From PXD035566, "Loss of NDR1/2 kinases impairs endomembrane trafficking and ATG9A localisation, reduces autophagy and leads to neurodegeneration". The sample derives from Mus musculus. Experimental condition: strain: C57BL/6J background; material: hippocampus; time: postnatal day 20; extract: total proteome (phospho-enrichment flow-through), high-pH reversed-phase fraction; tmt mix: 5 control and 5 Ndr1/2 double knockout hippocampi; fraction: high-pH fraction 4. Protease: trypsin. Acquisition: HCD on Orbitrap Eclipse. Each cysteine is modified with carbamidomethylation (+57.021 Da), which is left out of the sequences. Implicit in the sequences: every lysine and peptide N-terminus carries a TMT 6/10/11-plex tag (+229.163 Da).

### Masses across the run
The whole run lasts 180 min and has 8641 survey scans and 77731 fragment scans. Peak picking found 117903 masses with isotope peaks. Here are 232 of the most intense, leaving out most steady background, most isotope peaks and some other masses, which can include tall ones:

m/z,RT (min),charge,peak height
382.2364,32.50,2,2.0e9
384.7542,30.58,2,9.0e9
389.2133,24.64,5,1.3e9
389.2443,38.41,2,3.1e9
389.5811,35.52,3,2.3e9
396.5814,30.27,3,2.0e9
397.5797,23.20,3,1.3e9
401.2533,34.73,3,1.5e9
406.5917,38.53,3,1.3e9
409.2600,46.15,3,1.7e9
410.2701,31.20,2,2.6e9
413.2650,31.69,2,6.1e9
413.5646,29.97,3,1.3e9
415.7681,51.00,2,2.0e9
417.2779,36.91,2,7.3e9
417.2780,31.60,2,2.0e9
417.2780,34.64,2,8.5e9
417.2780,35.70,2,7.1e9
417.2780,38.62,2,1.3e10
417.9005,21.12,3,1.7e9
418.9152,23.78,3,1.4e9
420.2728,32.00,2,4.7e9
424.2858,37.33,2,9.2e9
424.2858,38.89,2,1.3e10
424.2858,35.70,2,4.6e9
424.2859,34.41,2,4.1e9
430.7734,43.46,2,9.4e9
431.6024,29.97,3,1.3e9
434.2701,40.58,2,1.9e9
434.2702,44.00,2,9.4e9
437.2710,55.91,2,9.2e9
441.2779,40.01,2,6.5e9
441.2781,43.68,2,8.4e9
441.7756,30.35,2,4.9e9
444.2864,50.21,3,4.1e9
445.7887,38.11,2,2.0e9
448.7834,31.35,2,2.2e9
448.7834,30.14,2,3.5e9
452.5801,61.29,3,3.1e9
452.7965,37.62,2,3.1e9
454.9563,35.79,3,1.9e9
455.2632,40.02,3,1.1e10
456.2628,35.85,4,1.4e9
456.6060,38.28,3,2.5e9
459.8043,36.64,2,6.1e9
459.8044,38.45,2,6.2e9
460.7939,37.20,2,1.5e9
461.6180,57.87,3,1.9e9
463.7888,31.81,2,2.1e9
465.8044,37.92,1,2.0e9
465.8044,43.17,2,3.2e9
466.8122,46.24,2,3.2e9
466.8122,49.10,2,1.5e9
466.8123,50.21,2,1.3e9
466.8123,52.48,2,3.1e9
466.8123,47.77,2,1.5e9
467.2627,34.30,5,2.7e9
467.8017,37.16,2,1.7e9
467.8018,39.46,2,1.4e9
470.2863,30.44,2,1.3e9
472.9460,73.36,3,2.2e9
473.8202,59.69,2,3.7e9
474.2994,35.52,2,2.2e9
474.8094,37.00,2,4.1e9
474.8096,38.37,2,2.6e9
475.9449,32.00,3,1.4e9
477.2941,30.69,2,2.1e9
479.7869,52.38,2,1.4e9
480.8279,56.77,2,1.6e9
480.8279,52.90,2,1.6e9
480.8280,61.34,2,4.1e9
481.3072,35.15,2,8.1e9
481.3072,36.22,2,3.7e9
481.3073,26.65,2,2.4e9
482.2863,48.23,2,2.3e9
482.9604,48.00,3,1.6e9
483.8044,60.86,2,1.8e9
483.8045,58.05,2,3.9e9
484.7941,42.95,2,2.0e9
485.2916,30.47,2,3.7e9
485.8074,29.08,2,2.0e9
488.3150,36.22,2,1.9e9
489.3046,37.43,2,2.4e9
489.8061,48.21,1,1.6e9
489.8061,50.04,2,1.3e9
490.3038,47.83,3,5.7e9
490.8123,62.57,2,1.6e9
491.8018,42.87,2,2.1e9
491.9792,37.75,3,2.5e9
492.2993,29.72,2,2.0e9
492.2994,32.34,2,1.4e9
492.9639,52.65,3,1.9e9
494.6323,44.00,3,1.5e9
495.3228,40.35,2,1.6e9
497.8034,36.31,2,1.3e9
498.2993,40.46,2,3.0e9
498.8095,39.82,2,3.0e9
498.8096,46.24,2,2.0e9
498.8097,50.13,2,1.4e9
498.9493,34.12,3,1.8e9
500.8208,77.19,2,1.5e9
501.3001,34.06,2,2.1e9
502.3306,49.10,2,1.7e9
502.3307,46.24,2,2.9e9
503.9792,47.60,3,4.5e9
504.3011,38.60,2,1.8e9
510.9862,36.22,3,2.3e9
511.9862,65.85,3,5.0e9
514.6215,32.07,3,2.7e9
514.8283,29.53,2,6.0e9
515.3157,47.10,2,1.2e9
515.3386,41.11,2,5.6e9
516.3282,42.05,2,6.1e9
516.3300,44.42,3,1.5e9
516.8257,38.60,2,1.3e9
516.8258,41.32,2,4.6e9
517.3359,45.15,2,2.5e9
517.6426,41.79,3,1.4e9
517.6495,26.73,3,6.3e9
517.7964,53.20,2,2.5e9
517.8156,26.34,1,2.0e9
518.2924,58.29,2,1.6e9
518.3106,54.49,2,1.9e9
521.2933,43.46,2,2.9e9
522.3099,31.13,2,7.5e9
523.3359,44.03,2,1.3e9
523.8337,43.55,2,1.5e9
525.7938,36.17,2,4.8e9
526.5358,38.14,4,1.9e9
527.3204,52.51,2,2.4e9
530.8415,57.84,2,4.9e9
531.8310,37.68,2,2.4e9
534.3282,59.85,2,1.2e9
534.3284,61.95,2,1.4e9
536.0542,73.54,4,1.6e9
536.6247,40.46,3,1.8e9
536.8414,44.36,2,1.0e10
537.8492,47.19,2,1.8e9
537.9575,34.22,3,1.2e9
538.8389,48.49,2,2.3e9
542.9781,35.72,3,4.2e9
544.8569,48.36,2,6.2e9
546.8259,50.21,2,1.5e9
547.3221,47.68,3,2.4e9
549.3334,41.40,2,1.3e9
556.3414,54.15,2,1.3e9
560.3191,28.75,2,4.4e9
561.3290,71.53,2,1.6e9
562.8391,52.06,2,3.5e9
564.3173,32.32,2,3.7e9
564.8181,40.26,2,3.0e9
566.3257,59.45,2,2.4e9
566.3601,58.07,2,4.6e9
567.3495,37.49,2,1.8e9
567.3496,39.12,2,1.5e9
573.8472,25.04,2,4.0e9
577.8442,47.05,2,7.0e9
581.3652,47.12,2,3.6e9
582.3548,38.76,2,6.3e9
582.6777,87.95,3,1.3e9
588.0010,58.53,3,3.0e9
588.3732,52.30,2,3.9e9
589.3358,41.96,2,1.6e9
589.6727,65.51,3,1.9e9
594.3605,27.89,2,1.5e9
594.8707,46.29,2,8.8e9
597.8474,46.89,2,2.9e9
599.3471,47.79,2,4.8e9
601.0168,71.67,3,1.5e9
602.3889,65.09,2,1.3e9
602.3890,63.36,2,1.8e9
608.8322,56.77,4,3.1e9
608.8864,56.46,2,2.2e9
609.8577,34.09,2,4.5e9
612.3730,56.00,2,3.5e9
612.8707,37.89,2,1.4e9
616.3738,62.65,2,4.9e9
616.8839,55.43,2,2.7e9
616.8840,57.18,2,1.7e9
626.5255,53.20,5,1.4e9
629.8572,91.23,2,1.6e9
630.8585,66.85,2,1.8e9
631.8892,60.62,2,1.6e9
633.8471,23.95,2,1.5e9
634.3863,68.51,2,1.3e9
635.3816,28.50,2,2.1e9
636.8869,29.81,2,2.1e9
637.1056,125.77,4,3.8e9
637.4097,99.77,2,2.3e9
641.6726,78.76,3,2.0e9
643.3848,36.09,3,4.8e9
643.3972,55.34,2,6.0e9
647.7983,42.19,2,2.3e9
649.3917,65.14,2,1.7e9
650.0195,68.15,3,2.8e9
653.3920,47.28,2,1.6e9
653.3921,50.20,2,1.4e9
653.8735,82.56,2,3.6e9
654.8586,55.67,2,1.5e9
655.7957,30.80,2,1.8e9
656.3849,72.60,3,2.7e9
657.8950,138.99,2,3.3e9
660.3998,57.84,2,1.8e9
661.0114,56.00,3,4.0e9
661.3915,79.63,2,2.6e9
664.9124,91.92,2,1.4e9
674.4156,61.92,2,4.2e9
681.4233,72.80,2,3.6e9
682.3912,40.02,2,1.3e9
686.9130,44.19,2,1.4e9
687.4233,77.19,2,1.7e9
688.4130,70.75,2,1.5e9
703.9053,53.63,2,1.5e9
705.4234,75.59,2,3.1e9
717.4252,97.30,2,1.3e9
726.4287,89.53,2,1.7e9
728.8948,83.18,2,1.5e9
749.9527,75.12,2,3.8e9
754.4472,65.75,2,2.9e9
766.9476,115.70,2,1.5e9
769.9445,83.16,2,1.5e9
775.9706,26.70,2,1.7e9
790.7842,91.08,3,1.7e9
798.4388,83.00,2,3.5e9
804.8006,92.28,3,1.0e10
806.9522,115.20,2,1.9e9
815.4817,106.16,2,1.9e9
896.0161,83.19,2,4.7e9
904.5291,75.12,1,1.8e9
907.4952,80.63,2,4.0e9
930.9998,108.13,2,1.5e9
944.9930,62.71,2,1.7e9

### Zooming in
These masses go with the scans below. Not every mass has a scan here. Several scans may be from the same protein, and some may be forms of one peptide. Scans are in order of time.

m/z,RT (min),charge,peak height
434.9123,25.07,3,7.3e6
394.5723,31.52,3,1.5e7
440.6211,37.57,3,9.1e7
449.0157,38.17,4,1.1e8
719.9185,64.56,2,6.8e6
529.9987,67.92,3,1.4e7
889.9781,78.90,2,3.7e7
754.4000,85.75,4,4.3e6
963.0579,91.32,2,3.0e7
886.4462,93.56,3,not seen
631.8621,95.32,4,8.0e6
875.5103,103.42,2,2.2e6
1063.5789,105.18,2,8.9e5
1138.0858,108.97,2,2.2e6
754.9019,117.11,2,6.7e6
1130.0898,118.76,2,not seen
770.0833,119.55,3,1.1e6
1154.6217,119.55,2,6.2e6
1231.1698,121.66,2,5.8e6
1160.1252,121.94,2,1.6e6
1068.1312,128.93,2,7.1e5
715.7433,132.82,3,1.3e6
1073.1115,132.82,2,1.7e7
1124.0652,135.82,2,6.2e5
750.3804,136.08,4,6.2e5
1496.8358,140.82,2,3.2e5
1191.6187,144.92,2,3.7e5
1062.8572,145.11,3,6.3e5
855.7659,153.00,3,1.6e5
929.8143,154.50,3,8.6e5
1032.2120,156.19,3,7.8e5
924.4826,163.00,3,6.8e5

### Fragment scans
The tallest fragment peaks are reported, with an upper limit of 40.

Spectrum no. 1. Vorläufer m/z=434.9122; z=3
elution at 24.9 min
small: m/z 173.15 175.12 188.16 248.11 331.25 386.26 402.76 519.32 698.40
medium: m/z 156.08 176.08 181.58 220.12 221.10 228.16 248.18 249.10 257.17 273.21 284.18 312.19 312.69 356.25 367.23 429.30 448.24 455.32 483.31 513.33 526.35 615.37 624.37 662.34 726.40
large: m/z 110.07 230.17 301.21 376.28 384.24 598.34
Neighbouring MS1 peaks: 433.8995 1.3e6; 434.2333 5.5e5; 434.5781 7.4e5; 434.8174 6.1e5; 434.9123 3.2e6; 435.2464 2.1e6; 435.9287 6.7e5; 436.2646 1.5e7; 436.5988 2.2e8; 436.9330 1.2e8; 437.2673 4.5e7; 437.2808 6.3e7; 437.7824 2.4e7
Assignment: AM(+15.99)VDQHK, probability 99%
Source protein: Glycine dehydrogenase (decarboxylating), mitochondrial (Gldc, Q91W43)
Annotated peaks: y1 (376.28), y2 (513.33), y2++ (257.17), b1 (301.21), b2 (448.24), b4 (662.34), y3-NH3 (624.37), y3-NH3++ (312.69), b2-CH4SO (384.24), b3-CH4SO (483.31), b4-CH4SO (598.34), b5-CH4SO (726.40), a1 (273.21), a3 (519.32), imm H (110.07), cleaved tag (230.17)

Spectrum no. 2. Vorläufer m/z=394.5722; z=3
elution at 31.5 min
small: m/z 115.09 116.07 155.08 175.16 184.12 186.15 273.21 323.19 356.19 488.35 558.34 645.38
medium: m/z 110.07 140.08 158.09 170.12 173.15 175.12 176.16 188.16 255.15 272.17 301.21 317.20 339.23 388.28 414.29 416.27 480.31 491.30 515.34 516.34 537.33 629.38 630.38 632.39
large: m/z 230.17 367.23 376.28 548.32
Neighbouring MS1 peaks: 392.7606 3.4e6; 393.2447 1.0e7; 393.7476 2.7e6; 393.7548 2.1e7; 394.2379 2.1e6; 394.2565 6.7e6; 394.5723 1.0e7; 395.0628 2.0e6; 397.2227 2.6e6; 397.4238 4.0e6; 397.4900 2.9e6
Assignment: HIGPGDK, probability 99%
Source protein: Glycine dehydrogenase (decarboxylating), mitochondrial (Gldc, Q91W43)
Annotated peaks: y1 (376.28), y2 (491.30), y3 (548.32), y4 (645.38), y4++ (323.19), b1 (367.23), b1++ (184.12), b2 (480.31), b3 (537.33), a1 (339.23), imm H (110.07), cleaved tag (230.17)

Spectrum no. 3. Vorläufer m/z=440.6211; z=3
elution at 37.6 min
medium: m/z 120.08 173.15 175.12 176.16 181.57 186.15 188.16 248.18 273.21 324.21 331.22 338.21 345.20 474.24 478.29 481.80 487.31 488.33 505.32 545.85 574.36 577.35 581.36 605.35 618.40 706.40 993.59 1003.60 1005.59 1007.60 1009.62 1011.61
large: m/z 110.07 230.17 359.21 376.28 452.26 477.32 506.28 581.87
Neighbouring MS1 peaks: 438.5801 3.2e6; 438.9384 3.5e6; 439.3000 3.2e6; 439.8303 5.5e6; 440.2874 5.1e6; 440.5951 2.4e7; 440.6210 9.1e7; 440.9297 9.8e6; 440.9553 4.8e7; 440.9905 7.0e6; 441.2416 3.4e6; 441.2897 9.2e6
Assignment: no peptide assigned

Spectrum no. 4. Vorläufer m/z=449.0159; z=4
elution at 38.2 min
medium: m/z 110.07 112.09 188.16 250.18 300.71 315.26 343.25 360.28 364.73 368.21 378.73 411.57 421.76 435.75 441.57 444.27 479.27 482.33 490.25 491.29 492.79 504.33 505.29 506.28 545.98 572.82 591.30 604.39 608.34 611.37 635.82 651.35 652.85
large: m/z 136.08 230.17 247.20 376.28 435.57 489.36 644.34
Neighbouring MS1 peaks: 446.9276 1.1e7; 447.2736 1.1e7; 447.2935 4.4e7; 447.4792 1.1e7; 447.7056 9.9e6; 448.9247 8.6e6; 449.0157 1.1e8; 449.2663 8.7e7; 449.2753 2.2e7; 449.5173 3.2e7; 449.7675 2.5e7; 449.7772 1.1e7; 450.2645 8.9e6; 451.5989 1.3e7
Assignment: IREQNRYDLK, probability 99%
Source protein: Gamma-adducin (Add3, Q9QYB5)
Annotated peaks: y1 (376.28), y2 (489.36), y3 (604.39), b1 (343.25), b2++ (250.18), b4++ (378.73), b5++ (435.75), b8++ (652.85), b8+++ (435.57), b2-NH3 (482.33), b3-NH3 (611.37), b6-NH3++ (505.29), b8-NH3++ (644.34), a1 (315.26), imm R-NH3 (112.09), imm Y (136.08), cleaved tag (230.17)

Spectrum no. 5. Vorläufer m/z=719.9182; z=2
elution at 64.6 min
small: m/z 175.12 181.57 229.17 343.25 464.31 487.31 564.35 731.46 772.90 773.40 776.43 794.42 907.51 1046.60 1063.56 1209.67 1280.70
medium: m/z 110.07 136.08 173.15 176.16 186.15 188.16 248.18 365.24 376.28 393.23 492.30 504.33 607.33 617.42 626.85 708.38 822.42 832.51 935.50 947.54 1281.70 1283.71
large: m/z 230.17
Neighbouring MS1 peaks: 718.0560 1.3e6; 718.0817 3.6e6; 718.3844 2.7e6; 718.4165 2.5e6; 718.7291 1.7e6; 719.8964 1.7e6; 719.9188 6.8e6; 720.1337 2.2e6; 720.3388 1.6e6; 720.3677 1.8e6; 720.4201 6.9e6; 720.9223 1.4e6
Assignment: YVDTNLQK, probability 99%
Source protein: Mortality factor 4-like protein 1 (Morf4l1, P60762)
Annotated peaks: y1 (376.28), y2 (504.33), y3 (617.42), y4 (731.46), y5 (832.51), y6 (947.54), y7 (1046.60), b1 (393.23), b2 (492.30), b3 (607.33), b4 (708.38), b5 (822.42), b6 (935.50), b7 (1063.56), y2-NH3 (487.31), a1 (365.24), a2 (464.31), a5 (794.42), a6 (907.51), imm Y (136.08), cleaved tag (230.17)

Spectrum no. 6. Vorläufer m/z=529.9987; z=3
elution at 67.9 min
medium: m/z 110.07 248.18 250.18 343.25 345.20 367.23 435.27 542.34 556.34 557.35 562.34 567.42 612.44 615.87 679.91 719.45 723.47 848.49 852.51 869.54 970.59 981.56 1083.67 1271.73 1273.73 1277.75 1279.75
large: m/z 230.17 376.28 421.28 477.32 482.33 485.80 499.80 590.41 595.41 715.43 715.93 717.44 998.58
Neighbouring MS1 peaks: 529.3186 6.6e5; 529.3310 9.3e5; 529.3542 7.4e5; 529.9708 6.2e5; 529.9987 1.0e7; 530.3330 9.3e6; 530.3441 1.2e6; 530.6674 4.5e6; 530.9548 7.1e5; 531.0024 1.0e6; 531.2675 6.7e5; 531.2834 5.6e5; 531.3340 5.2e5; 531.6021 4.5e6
Assignment: LRLQEEITK, probability 99%
Source protein: Ubiquitin carboxyl-terminal hydrolase 14 (Usp14, Q9JMA1)
Annotated peaks: y1 (376.28), y2 (477.32), y3 (590.41), y4 (719.45), y5 (848.49), b1 (343.25), b2++ (250.18), b3 (612.44), b5 (869.54), b5++ (435.27), b6 (998.58), b6++ (499.80), b7++ (556.34), b2-NH3 (482.33), b3-NH3 (595.41), b4-NH3 (723.47), b5-NH3 (852.51), b6-NH3 (981.56), a6 (970.59), cleaved tag (230.17)

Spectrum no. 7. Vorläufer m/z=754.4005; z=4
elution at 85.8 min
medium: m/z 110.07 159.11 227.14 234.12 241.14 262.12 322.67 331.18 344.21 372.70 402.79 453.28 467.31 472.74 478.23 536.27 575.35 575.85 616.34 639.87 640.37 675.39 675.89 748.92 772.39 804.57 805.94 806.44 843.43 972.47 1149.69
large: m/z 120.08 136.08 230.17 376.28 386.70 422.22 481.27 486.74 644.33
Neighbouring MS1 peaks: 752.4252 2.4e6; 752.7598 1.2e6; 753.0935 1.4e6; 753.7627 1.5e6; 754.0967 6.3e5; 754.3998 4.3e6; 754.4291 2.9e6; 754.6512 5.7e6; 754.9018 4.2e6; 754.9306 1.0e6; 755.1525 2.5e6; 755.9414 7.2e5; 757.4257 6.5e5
Assignment: NHYQAEVFSVNFAESEEAKK, probability 99%
Source protein: Alpha-1-antitrypsin 1-1 (Serpina1a, P07758) (or a close relative)
Annotated peaks: y1 (376.28), y3 (804.57), y3++ (402.79), y4++ (467.31), y6 (1149.69), y6++ (575.35), y7++ (639.87), y8++ (675.39), y9++ (748.92), y10++ (805.94), b1 (344.21), b2 (481.27), b2++ (241.14), b3 (644.33), b3++ (322.67), b4 (772.39), b4++ (386.70), b5 (843.43), b5++ (422.22), b6 (972.47), b6++ (486.74), b7++ (536.27), b6-NH3++ (478.23), a2 (453.28), a3 (616.34), int NF-CO (234.12), int NF (262.12), imm H (110.07), imm F (120.08), imm Y (136.08), cleaved tag (230.17), y6++ iso1 (575.85), y7++ iso1 (640.37), y8++ iso1 (675.89), y10++ iso1 (806.44)

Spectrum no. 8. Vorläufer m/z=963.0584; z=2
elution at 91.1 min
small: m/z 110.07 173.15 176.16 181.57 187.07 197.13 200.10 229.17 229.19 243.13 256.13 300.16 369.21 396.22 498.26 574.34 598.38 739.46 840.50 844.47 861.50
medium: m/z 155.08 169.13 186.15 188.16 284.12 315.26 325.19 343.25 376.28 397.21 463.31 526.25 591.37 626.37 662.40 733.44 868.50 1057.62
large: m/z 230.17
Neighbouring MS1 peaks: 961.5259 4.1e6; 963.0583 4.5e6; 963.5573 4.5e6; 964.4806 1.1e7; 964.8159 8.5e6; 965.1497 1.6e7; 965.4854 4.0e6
Assignment: LPGELEPVQAAQSK, probability 99%
Source protein: Eukaryotic translation initiation factor 3 subunit G (Eif3g, Q9Z1D1)
Annotated peaks: y1 (376.28), y2 (463.31), y3 (591.37), y4 (662.40), y5 (733.44), y6 (861.50), y8 (1057.62), b1 (343.25), b4 (626.37), b5 (739.46), b6 (868.50), y3-NH3 (574.34), y6-NH3 (844.47), a1 (315.26), a4 (598.38), a6 (840.50), int PGE (284.12), int GEL (300.16), int PVQ (325.19), int PVQA (396.22), int PGEL (397.21), int PGELE (526.25), cleaved tag (230.17)

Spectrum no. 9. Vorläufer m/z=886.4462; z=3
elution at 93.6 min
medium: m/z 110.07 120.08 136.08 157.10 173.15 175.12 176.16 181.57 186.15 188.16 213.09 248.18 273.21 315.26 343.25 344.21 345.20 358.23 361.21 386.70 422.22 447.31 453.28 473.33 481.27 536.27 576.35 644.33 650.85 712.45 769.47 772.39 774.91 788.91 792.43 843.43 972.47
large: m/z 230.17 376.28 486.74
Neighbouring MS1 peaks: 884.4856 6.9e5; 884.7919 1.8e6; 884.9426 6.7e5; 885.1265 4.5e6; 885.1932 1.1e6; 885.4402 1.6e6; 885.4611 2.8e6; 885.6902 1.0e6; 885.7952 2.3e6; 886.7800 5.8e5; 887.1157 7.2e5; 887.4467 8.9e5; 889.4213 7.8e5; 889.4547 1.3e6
Relative to scan 7, the neutral mass is about 357.26 Da lighter. Recurring here: scan 7's b4, b4++, b5, b5++, b6, b6++, b7++ and y1. Shifted by that mass: scan 7's y3 to 447.31 (y2 here), y6 to 792.43 (y5 here).
Assignment: NHYQAEVFSVNFAESEEAK, probability 99%
Source protein: Alpha-1-antitrypsin 1-1 (Serpina1a, P07758) (or a close relative)
Annotated peaks: y1 (376.28), y2 (447.31), y3 (576.35), y5 (792.43), b1 (344.21), b2 (481.27), b3 (644.33), b4 (772.39), b4++ (386.70), b5 (843.43), b5++ (422.22), b6 (972.47), b6++ (486.74), b7++ (536.27), a2 (453.28), imm H (110.07), imm F (120.08), imm Y (136.08), cleaved tag (230.17)

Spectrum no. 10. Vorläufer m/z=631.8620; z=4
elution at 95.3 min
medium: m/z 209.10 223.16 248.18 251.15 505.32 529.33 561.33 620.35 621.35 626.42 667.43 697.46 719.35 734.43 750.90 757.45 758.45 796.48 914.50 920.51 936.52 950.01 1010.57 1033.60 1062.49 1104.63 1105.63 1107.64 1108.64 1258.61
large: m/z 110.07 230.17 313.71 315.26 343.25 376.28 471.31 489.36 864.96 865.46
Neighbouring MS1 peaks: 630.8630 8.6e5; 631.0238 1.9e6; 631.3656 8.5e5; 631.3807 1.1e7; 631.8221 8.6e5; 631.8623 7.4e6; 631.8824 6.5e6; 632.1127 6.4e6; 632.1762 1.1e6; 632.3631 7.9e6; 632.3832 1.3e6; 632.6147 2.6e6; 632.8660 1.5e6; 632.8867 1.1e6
Assignment: IQPVEVDRYGNIDVAHLK, probability 99%
Source protein: Glycine dehydrogenase (decarboxylating), mitochondrial (Gldc, Q91W43)
Annotated peaks: y1 (376.28), y2 (489.36), y3 (626.42), y3++ (313.71), y4 (697.46), b1 (343.25), b2 (471.31), b4 (667.43), b5 (796.48), b7 (1010.57), b11++ (750.90), b13++ (864.96), b14++ (914.50), b15++ (950.01), y8-NH3++ (561.33), a1 (315.26), int AH (209.10), int HL-CO (223.16), int HL (251.15), imm H (110.07), cleaved tag (230.17), b13++ iso1 (865.46)

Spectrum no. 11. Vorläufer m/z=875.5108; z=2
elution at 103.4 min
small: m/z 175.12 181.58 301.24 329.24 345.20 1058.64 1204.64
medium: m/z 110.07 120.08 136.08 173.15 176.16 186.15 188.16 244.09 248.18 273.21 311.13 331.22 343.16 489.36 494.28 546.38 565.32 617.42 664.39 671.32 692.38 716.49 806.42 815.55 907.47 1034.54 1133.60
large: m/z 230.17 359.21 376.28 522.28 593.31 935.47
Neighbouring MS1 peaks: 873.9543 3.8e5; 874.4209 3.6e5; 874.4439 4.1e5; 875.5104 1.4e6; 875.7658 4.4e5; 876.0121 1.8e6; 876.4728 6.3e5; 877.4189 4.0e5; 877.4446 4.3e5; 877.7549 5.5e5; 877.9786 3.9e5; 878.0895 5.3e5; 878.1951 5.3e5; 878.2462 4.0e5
Assignment: EYAVNEVVAGIK, probability 99%
Source protein: Mortality factor 4-like protein 1 (Morf4l1, P60762)
Annotated peaks: y1 (376.28), y2 (489.36), y3 (546.38), y4 (617.42), y5 (716.49), y6 (815.55), y8 (1058.64), b1 (359.21), b2 (522.28), b3 (593.31), b4 (692.38), b5 (806.42), b6 (935.47), b7 (1034.54), b8 (1133.60), b9 (1204.64), a1 (331.22), a2 (494.28), a3 (565.32), a4 (664.39), a6 (907.47), int NE (244.09), int VNE (343.16), imm Y (136.08), cleaved tag (230.17)

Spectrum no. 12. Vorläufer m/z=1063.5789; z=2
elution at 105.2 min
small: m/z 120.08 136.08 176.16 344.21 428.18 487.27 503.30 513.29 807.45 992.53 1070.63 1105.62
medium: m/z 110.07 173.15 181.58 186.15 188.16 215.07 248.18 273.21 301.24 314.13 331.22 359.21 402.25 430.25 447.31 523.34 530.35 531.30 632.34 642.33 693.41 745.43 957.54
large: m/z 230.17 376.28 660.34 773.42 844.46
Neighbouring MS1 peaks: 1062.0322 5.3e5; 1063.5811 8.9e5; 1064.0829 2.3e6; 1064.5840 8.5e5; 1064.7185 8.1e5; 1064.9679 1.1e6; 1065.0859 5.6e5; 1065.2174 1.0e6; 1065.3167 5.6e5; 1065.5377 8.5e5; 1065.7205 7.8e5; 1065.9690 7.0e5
Assignment: EATEIAILNANYM(+15.99)AK, probability 99%
Source protein: Glycine dehydrogenase (decarboxylating), mitochondrial (Gldc, Q91W43)
Annotated peaks: y1 (376.28), y2 (447.31), b1 (359.21), b2 (430.25), b3 (531.30), b4 (660.34), b5 (773.42), b6 (844.46), b7 (957.54), b8 (1070.63), y3-CH4SO (530.35), y4-CH4SO (693.41), y5-CH4SO (807.45), y7-CH4SO (992.53), y8-CH4SO (1105.62), b3-H2O (513.29), b4-H2O (642.33), a1 (331.22), a2 (402.25), a3 (503.30), a4 (632.34), a5 (745.43), imm Y (136.08), cleaved tag (230.17)

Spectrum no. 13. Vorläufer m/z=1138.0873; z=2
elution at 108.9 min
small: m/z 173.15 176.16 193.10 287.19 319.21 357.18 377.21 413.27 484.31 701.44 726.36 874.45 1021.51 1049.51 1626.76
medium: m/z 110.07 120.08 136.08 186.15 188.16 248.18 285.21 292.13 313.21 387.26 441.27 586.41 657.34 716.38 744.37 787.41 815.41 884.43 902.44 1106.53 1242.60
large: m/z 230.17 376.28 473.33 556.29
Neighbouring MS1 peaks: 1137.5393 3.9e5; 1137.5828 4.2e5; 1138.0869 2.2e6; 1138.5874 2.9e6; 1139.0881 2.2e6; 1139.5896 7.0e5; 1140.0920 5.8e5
Assignment: M(+15.99)QDTSASFGYQLDLPK, probability 90%
Source protein: Mitochondrial import receptor subunit TOM40 homolog (Tomm40, Q9QYA2)
Annotated peaks: y1 (376.28), y2 (473.33), y3 (586.41), y4 (701.44), b1 (377.21), b2-CH4SO (441.27), b3-CH4SO (556.29), b4-CH4SO (657.34), b5-CH4SO (744.37), b6-CH4SO (815.41), b7-CH4SO (902.44), b8-CH4SO (1049.51), b9-CH4SO (1106.53), int SFG (292.13), int QLD (357.18), imm F (120.08), imm Y (136.08), cleaved tag (230.17)

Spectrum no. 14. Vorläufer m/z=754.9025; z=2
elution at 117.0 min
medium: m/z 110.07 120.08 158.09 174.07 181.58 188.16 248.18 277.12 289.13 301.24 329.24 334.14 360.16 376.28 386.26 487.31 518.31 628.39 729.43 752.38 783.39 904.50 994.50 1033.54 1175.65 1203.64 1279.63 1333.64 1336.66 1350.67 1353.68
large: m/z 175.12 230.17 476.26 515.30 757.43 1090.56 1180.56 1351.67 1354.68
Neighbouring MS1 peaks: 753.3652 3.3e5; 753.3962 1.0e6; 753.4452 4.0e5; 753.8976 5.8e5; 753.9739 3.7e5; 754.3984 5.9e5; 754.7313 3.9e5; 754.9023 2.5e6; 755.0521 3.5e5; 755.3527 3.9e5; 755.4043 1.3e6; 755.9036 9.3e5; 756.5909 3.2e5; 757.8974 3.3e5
Assignment: VGEIEFEGLMR, probability 99%
Source protein: Gamma-adducin (Add3, Q9QYB5)
Annotated peaks: y1 (175.12), y4 (476.26), y6 (752.38), y8 (994.50), y10 (1180.56), b1 (329.24), b2 (386.26), b3 (515.30), b4 (628.39), b5 (757.43), b6 (904.50), b7 (1033.54), b8 (1090.56), b9 (1203.64), y1-NH3 (158.09), y2-NH3 (289.13), a1 (301.24), a3 (487.31), a5 (729.43), a9 (1175.65), int EF (277.12), int FEG (334.14), imm F (120.08), cleaved tag (230.17)

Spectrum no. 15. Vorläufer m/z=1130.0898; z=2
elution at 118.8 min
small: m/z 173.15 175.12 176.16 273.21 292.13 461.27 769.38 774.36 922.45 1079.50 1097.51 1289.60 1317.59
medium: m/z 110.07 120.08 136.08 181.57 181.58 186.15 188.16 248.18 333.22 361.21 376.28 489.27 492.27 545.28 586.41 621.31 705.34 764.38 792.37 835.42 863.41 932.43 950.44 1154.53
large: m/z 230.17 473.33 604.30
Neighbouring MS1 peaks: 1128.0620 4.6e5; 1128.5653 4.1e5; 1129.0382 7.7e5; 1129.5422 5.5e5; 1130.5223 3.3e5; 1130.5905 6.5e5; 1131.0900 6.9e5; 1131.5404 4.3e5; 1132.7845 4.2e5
Compared with scan 13, the neutral mass is about 15.99 Da lighter. The peaks in common include that scan's y1, y2 and y3. Shifted by that mass: that scan's b1 to 361.21.
Assignment: MQDTSASFGYQLDLPK, probability 99%
Source protein: Mitochondrial import receptor subunit TOM40 homolog (Tomm40, Q9QYA2)
Annotated peaks: y1 (376.28), y2 (473.33), y3 (586.41), b1 (361.21), b2 (489.27), b3 (604.30), b4 (705.34), b5 (792.37), b6 (863.41), b7 (950.44), b8 (1097.51), b9 (1154.53), b10 (1317.59), b5-H2O (774.36), b7-H2O (932.43), b8-H2O (1079.50), a1 (333.22), a2 (461.27), a5 (764.38), a6 (835.42), a7 (922.45), a10 (1289.60), int YQ (292.13), imm F (120.08), imm Y (136.08), cleaved tag (230.17)

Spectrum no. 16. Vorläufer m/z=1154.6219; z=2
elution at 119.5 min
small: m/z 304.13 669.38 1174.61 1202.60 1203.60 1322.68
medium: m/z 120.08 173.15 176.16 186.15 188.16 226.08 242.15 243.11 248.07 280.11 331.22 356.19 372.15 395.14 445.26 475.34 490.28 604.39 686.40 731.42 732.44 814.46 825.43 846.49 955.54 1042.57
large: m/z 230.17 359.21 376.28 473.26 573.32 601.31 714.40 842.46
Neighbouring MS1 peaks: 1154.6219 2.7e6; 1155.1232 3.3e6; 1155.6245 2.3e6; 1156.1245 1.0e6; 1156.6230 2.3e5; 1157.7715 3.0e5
Assignment: ENQLQLSCFINQEVK, probability 99%
Source protein: Ubiquitin carboxyl-terminal hydrolase 14 (Usp14, Q9JMA1)
Annotated peaks: y1 (376.28), y2 (475.34), y3 (604.39), y4 (732.44), y5 (846.49), b1 (359.21), b2 (473.26), b3 (601.31), b4 (714.40), b5 (842.46), b6 (955.54), b7 (1042.57), b8 (1202.60), b5-NH3 (825.43), a1 (331.22), a2 (445.26), a3 (573.32), a4 (686.40), a5 (814.46), a8 (1174.61), int QL (242.15), int NQ (243.11), int SC (248.07), int NQL (356.19), int NQE (372.15), int SCF (395.14), imm F (120.08), cleaved tag (230.17), b8 iso1 (1203.60)

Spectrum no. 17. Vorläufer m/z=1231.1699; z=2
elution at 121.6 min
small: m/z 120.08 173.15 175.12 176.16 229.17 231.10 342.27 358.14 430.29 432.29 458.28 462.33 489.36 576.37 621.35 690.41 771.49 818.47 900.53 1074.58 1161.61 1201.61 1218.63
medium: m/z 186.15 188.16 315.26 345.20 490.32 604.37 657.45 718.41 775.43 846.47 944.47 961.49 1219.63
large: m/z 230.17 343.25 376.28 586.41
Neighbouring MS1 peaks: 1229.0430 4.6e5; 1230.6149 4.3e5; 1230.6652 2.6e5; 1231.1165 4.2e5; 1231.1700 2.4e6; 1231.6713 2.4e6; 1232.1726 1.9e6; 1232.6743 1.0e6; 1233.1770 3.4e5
Assignment: IFNNGADLSGITEENAPLK, probability 99%
Source protein: Alpha-1-antitrypsin 1-1 (Serpina1a, P07758) (or a close relative)
Annotated peaks: y1 (376.28), y2 (489.36), y3 (586.41), y4 (657.45), y5 (771.49), y6 (900.53), b1 (343.25), b2 (490.32), b3 (604.37), b4 (718.41), b5 (775.43), b6 (846.47), b7 (961.49), b8 (1074.58), b9 (1161.61), b10 (1218.63), b7-NH3 (944.47), b10-NH3 (1201.61), a1 (315.26), a2 (462.33), a3 (576.37), a4 (690.41), a6 (818.47), int TE (231.10), int NGAD (358.14), imm F (120.08), cleaved tag (230.17), b10 iso1 (1219.63)

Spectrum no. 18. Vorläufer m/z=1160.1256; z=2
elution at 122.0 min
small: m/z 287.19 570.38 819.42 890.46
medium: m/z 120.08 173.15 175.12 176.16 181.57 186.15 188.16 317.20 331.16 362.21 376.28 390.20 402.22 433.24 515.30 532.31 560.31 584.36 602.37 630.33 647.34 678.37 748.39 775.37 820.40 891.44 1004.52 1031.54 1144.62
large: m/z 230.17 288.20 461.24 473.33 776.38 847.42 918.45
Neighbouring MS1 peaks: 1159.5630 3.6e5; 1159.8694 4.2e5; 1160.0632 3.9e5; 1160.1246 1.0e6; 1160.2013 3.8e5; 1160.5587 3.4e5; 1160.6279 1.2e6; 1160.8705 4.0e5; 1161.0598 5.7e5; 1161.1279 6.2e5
Assignment: CAVSEAAIILNSCVEPK, probability 99%
Source protein: Zinc finger RNA-binding protein (Zfr, O88532)
Annotated peaks: y1 (376.28), y2 (473.33), y3 (602.37), b1 (390.20), b2 (461.24), b3 (560.31), b4 (647.34), b5 (776.38), b6 (847.42), b7 (918.45), b8 (1031.54), b9 (1144.62), y3-H2O (584.36), a1 (362.21), a2 (433.24), a3 (532.31), a5 (748.39), a6 (819.42), a7 (890.46), cleaved tag (230.17)

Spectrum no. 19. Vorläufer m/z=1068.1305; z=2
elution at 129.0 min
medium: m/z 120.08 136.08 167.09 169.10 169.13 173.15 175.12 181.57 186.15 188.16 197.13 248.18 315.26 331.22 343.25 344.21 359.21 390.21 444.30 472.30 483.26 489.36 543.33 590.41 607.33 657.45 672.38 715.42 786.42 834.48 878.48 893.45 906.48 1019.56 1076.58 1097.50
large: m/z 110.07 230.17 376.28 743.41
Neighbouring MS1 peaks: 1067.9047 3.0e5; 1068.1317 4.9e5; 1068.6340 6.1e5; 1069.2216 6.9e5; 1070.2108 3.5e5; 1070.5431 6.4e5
Assignment: LTTSTTIENIEITIK, probability 99%
Source protein: Gamma-adducin (Add3, Q9QYB5)
Annotated peaks: y1 (376.28), y2 (489.36), y3 (590.41), b1 (343.25), b2 (444.30), b6 (834.48), b5-H2O (715.42), a1 (315.26), cleaved tag (230.17)

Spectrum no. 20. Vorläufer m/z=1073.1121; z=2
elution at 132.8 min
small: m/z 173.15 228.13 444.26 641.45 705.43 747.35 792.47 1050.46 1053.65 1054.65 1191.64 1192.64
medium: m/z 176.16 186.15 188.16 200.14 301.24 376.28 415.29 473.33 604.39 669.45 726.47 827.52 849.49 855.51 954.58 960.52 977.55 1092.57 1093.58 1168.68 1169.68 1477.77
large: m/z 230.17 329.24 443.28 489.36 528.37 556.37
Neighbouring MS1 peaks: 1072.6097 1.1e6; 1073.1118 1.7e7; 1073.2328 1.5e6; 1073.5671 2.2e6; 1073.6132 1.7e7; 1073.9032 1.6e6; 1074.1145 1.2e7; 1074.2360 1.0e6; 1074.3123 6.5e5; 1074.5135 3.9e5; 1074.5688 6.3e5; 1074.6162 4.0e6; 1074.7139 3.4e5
Assignment: VNIIGEVVDQGSTDLK, probability 99%
Source protein: Gamma-adducin (Add3, Q9QYB5)
Annotated peaks: y1 (376.28), y2 (489.36), y3 (604.39), y4 (705.43), y5 (792.47), y6 (849.49), y7 (977.55), y8 (1092.57), y9 (1191.64), b1 (329.24), b2 (443.28), b3 (556.37), b4 (669.45), b5 (726.47), b6 (855.51), b7 (954.58), b8 (1053.65), b9 (1168.68), y7-NH3 (960.52), a1 (301.24), a2 (415.29), a3 (528.37), a4 (641.45), a6 (827.52), int NI-CO (200.14), int NI (228.13), cleaved tag (230.17), b8 iso1 (1054.65), y8 iso1 (1093.58), b9 iso1 (1169.68), y9 iso1 (1192.64)

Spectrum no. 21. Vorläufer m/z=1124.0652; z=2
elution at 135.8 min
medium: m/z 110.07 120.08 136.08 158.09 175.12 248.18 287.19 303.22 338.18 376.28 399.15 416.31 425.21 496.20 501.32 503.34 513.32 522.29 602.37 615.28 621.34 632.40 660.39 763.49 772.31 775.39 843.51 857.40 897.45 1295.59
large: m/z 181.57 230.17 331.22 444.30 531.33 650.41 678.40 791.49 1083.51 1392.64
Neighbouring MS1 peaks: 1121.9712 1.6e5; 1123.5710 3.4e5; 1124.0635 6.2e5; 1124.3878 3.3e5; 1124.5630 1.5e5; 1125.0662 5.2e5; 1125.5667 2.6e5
Assignment: TISFIPPDGEFELM(+15.99)SYR, probability 99%
Source protein: AP-1 complex subunit mu-1 (Ap1m1, P35585)
Annotated peaks: y1 (175.12), y2 (338.18), y3 (425.21), b1 (331.22), b2 (444.30), b3 (531.33), b4 (678.40), b5 (791.49), y1-NH3 (158.09), y5-CH4SO (621.34), y7-CH4SO (897.45), y9-CH4SO (1083.51), y11-CH4SO (1295.59), y12-CH4SO (1392.64), b3-H2O (513.32), b4-H2O (660.39), a1 (303.22), a2 (416.31), a3 (503.34), a4 (650.41), a5 (763.49), int PDGE (399.15), int PPDGE (496.20), imm F (120.08), imm Y (136.08), cleaved tag (230.17)

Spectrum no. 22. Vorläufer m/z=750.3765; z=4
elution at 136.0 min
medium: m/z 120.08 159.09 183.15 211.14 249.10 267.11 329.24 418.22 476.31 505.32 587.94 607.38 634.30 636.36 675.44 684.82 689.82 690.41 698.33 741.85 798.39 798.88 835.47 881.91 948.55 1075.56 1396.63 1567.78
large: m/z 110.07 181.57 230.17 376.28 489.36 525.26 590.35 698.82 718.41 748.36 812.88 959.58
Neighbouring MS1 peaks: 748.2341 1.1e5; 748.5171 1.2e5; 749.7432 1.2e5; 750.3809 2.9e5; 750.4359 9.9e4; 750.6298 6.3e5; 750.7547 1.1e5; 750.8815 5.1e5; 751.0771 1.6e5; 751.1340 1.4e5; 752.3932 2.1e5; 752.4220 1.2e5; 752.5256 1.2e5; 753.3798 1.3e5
Assignment: NYRGDVDMSEVEHFMPILMEK, probability 99%
Source protein: AP-1 complex subunit mu-1 (Ap1m1, P35585)
Annotated peaks: y1 (376.28), y2 (505.32), y3 (636.36), y6 (959.58), b5++ (418.22), b7++ (525.26), b9++ (634.30), b10 (1396.63), b10++ (698.82), b11++ (748.36), b12++ (812.88), b13+++ (587.94), b10-H2O++ (689.82), int PI-CO (183.15), int PI (211.14), int EH-H2O (249.10), int EH (267.11), imm H (110.07), imm F (120.08), cleaved tag (230.17)

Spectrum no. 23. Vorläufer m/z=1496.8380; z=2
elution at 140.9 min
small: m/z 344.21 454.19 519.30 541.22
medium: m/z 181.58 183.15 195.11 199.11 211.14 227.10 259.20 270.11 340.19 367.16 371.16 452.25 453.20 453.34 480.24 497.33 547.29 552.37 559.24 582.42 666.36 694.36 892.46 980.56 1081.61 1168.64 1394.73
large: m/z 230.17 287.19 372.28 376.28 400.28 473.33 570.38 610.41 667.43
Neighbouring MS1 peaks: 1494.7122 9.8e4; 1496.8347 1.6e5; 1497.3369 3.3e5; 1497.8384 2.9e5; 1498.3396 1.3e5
Assignment: GIPLPTGDTSPEPELLPGDPLPPPK, probability 99%
Source protein: Eukaryotic translation initiation factor 3 subunit G (Eif3g, Q9Z1D1)
Annotated peaks: y1 (376.28), y2 (473.33), y3 (570.38), y4 (667.43), b1 (287.19), b2 (400.28), b3 (497.33), b4 (610.41), b8 (980.56), b9 (1081.61), b10 (1168.64), b12 (1394.73), y3-H2O (552.37), a1 (259.20), a2 (372.28), a4 (582.42), int IP-CO (183.15), int PP (195.11), int PT (199.11), int IP (211.14), int PE (227.10), int PGD (270.11), int PEL (340.19), int PGDP (367.16), int PTGD (371.16), int PEPE (453.20), int PGDPL (480.24), int PTGDTS (559.24), cleaved tag (230.17)

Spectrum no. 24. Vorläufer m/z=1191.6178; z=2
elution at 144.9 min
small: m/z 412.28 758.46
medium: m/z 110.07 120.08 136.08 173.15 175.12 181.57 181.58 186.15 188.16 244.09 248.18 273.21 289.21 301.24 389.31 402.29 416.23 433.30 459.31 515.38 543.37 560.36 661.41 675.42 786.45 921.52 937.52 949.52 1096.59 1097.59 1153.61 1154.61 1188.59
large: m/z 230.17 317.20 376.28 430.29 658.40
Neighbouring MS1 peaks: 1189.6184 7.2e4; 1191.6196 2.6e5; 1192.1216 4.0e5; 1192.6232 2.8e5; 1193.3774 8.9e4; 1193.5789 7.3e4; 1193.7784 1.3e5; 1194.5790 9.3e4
Assignment: SLIDQYFGVEFETTM(+15.99)K, probability 99%
Source protein: Ubiquitin carboxyl-terminal hydrolase 14 (Usp14, Q9JMA1)
Annotated peaks: y1 (376.28), b1 (317.20), b2 (430.29), b3 (543.37), b4 (658.40), b5 (786.45), b6 (949.52), b7 (1096.59), b8 (1153.61), y2-CH4SO (459.31), y3-CH4SO (560.36), y4-CH4SO (661.41), y6-CH4SO (937.52), b2-H2O (412.28), a1 (289.21), a2 (402.29), a3 (515.38), a5 (758.46), a6 (921.52), int DQ (244.09), imm F (120.08), imm Y (136.08), cleaved tag (230.17), b7 iso1 (1097.59), b8 iso1 (1154.61)

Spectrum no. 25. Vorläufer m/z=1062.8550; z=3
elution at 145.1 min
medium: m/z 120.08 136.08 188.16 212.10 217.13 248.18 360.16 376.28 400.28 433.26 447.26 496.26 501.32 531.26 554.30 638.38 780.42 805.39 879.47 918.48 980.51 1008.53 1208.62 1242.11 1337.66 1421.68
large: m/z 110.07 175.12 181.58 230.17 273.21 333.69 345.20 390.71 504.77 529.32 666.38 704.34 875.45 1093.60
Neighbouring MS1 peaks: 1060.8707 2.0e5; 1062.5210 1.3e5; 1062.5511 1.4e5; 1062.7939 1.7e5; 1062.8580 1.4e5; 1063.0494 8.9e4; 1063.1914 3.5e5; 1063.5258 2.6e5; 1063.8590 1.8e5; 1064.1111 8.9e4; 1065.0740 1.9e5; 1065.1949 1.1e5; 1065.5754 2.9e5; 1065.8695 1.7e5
Assignment: DPFDTLATMTDQQREDITSSAQFALR, probability 90%
Source protein: Zinc finger RNA-binding protein (Zfr, O88532)
Annotated peaks: y1 (175.12), y8 (879.47), y9 (980.51), y10 (1093.60), y11 (1208.62), y12 (1337.66), y15++ (875.45), y22++ (1242.11), y25++ (1421.68), b1 (345.20), b4 (704.34), b5 (805.39), b6 (918.48), int PFD (360.16), imm F (120.08), cleaved tag (230.17)

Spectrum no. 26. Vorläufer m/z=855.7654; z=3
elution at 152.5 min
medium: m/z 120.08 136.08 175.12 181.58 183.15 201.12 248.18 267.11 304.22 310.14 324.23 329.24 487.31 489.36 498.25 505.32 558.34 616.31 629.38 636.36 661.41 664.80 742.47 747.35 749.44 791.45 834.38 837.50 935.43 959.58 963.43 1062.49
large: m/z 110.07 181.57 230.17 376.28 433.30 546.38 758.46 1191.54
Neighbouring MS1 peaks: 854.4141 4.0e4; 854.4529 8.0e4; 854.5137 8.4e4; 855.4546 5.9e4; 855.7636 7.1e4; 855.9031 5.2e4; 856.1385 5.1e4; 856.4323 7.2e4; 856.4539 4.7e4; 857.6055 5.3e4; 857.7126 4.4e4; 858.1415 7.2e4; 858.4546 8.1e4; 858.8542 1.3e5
Against scan 22, this peptide measures about 433.20 Da lighter. Recurring here: scan 22's y1, y2, y3 and y6. Shifted by that mass: that scan's b10 to 963.43 (b7 here).
Assignment: GDVDMSEVEHFMPILMEK, probability 99%
Source protein: AP-1 complex subunit mu-1 (Ap1m1, P35585)
Annotated peaks: y1 (376.28), y2 (505.32), y3 (636.36), y4 (749.44), y6 (959.58), b4 (616.31), b5 (747.35), b6 (834.38), b7 (963.43), b8 (1062.49), b9 (1191.54), b10++ (664.80), y2-H2O (487.31), a7 (935.43), int PIL (324.23), imm H (110.07), imm F (120.08), cleaved tag (230.17)

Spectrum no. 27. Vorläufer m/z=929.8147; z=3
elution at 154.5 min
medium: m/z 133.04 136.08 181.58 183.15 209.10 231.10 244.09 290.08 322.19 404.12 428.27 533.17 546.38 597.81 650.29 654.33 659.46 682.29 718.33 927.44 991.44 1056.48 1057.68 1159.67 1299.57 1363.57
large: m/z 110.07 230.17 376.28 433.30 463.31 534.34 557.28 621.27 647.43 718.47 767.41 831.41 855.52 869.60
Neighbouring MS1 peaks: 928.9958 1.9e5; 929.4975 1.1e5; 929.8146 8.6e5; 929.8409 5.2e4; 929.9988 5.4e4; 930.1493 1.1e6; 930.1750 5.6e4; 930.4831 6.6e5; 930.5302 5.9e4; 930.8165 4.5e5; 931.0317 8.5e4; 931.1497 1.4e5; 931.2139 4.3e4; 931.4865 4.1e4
Assignment: M(+15.99)EDPICENEILETLHAIASK, probability 99%
Source protein: Glycine dehydrogenase (decarboxylating), mitochondrial (Gldc, Q91W43)
Annotated peaks: y1 (376.28), y2 (463.31), y3 (534.34), y4 (647.43), y5 (718.47), y6 (855.52), y6++ (428.27), b3 (621.27), b4 (718.33), b5 (831.41), b6 (991.44), b9 (1363.57), b3-CH4SO (557.28), b4-CH4SO (654.33), b5-CH4SO (767.41), b6-CH4SO (927.44), b7-CH4SO (1056.48), b9-CH4SO (1299.57), int HA (209.10), int ET (231.10), int EN (244.09), int CE (290.08), int LHA (322.19), int CEN (404.12), int CENE (533.17), imm H (110.07), imm C(cam) (133.04), cleaved tag (230.17)

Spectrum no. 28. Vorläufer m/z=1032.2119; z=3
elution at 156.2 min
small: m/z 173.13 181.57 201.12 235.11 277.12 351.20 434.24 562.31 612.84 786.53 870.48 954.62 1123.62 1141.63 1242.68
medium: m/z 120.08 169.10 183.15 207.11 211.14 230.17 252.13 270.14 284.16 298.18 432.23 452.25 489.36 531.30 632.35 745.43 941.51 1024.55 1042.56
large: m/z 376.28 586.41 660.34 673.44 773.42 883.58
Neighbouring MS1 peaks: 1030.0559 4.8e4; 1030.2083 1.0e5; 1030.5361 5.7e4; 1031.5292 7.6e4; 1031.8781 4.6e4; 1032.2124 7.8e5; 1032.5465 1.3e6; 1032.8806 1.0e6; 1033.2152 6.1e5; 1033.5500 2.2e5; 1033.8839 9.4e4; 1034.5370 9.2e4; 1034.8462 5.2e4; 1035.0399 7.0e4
Assignment: SDVEIPATVTAFSFEDDSAPLSPLK, probability 99%
Source protein: Gamma-adducin (Add3, Q9QYB5)
Annotated peaks: y1 (376.28), y2 (489.36), y3 (586.41), y4 (673.44), y5 (786.53), y6 (883.58), y7 (954.62), b2 (432.23), b3 (531.30), b4 (660.34), b5 (773.42), b6 (870.48), b7 (941.51), b8 (1042.56), b9 (1141.63), b10 (1242.68), b8-H2O (1024.55), b9-H2O (1123.62), a4 (632.35), a5 (745.43), int PA (169.10), int TV-CO (173.13), int IP-CO (183.15), int TV (201.12), int FS-CO (207.11), int IP (211.14), int FS (235.11), int PAT-H2O (252.13), int PAT (270.14), int FE (277.12), int PLS (298.18), imm F (120.08), cleaved tag (230.17)

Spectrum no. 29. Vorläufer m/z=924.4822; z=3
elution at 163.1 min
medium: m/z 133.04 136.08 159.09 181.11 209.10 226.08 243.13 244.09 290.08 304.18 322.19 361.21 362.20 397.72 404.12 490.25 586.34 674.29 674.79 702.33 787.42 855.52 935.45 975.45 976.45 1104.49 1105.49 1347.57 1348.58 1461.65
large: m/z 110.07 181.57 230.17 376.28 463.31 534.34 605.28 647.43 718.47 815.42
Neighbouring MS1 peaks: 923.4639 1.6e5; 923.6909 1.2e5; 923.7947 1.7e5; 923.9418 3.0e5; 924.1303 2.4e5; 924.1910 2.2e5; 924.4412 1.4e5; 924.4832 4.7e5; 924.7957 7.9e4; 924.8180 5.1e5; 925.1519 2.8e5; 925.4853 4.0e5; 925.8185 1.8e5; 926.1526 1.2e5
Compared with scan 27, this peptide measures about 16.00 Da lighter. The peaks in common include scan 27's y1, y2, y3, y4, y5 and y6. Shifted by that mass: scan 27's b3 to 605.28, b4 to 702.33, b5 to 815.42, b6 to 975.45, b9 to 1347.57.
Assignment: MEDPICENEILETLHAIASK, probability 99%
Source protein: Glycine dehydrogenase (decarboxylating), mitochondrial (Gldc, Q91W43)
Annotated peaks: y1 (376.28), y2 (463.31), y3 (534.34), y4 (647.43), y5 (718.47), y6 (855.52), b1 (361.21), b2 (490.25), b3 (605.28), b4 (702.33), b5 (815.42), b6 (975.45), b7 (1104.49), b9 (1347.57), a5 (787.42), int HA-CO (181.11), int HA (209.10), int EN-H2O (226.08), int EI (243.13), int EN (244.09), int CE (290.08), int LHA (322.19), int CEN (404.12), imm H (110.07), imm C(cam) (133.04), cleaved tag (230.17), b6 iso1 (976.45), b7 iso1 (1105.49), b9 iso1 (1348.58)

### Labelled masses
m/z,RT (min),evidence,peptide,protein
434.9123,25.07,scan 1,AM(+15.99)VDQHK,Gldc
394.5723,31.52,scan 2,HIGPGDK,Gldc
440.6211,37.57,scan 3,unknown,-
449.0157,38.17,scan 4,IREQNRYDLK,Add3
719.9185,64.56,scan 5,YVDTNLQK,Morf4l1
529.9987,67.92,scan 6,LRLQEEITK,Usp14
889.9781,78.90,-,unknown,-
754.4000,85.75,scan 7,NHYQAEVFSVNFAESEEAKK,Serpina1a (or a close relative)
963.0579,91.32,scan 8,LPGELEPVQAAQSK,Eif3g
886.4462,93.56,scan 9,NHYQAEVFSVNFAESEEAK,Serpina1a (or a close relative)
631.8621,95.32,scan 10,IQPVEVDRYGNIDVAHLK,Gldc
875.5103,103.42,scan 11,EYAVNEVVAGIK,Morf4l1
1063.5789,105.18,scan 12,EATEIAILNANYM(+15.99)AK,Gldc
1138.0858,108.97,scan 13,M(+15.99)QDTSASFGYQLDLPK,Tomm40
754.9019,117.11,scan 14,VGEIEFEGLMR,Add3
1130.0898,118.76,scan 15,MQDTSASFGYQLDLPK,Tomm40
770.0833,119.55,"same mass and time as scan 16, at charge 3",ENQLQLSCFINQEVK,Usp14
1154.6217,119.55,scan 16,ENQLQLSCFINQEVK,Usp14
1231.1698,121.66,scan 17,IFNNGADLSGITEENAPLK,Serpina1a (or a close relative)
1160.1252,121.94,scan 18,CAVSEAAIILNSCVEPK,Zfr
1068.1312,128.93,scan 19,LTTSTTIENIEITIK,Add3
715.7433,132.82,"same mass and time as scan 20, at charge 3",VNIIGEVVDQGSTDLK,Add3
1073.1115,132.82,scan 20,VNIIGEVVDQGSTDLK,Add3
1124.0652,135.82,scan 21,TISFIPPDGEFELM(+15.99)SYR,Ap1m1
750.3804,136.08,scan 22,NYRGDVDMSEVEHFMPILMEK,Ap1m1
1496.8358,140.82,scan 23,GIPLPTGDTSPEPELLPGDPLPPPK,Eif3g
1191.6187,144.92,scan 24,SLIDQYFGVEFETTM(+15.99)K,Usp14
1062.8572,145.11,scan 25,DPFDTLATMTDQQREDITSSAQFALR,Zfr
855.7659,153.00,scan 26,GDVDMSEVEHFMPILMEK,Ap1m1
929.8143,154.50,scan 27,M(+15.99)EDPICENEILETLHAIASK,Gldc
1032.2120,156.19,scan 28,SDVEIPATVTAFSFEDDSAPLSPLK,Add3
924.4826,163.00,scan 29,MEDPICENEILETLHAIASK,Gldc

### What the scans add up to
- Scans 1, 2, 10, 12, 27 and 29: 5 peptides of Glycine dehydrogenase (decarboxylating), mitochondrial (Gldc, Q91W43). These scans cover residues 72-78, 112-131, 670-694 and 833-847 of its 1025 residues.
- Scans 4, 14, 19, 20 and 28: 5 peptides of Gamma-adducin (Add3, Q9QYB5). These scans cover residues 192-207, 366-376, 402-426, 508-517 and 649-663 of its 706 residues.
- Scans 5 and 11: 2 peptides of Mortality factor 4-like protein 1 (Morf4l1, P60762). These scans cover residues 104-111 and 250-261 of its 362 residues.
- Scans 6, 16 and 24: 3 peptides of Ubiquitin carboxyl-terminal hydrolase 14 (Usp14, Q9JMA1). These scans cover residues 241-256, 270-284 and 292-300 of its 493 residues.
- Scans 7, 9 and 17: 3 peptides of Alpha-1-antitrypsin 1-1 (Serpina1a, P07758). These scans cover residues 154-173 and 329-347 of its 413 residues. Each could also come from a close relative.
- Scans 8 and 23: 2 peptides of Eukaryotic translation initiation factor 3 subunit G (Eif3g, Q9Z1D1). These scans cover residues 33-57 and 196-209 of its 320 residues.
- Scans 18 and 25: 2 peptides of Zinc finger RNA-binding protein (Zfr, O88532). These scans cover residues 844-860 and 994-1019 of its 1074 residues.
- Scans 21, 22 and 26: 3 peptides of AP-1 complex subunit mu-1 (Ap1m1, P35585). These scans cover residues 20-40 and 252-268 of its 423 residues.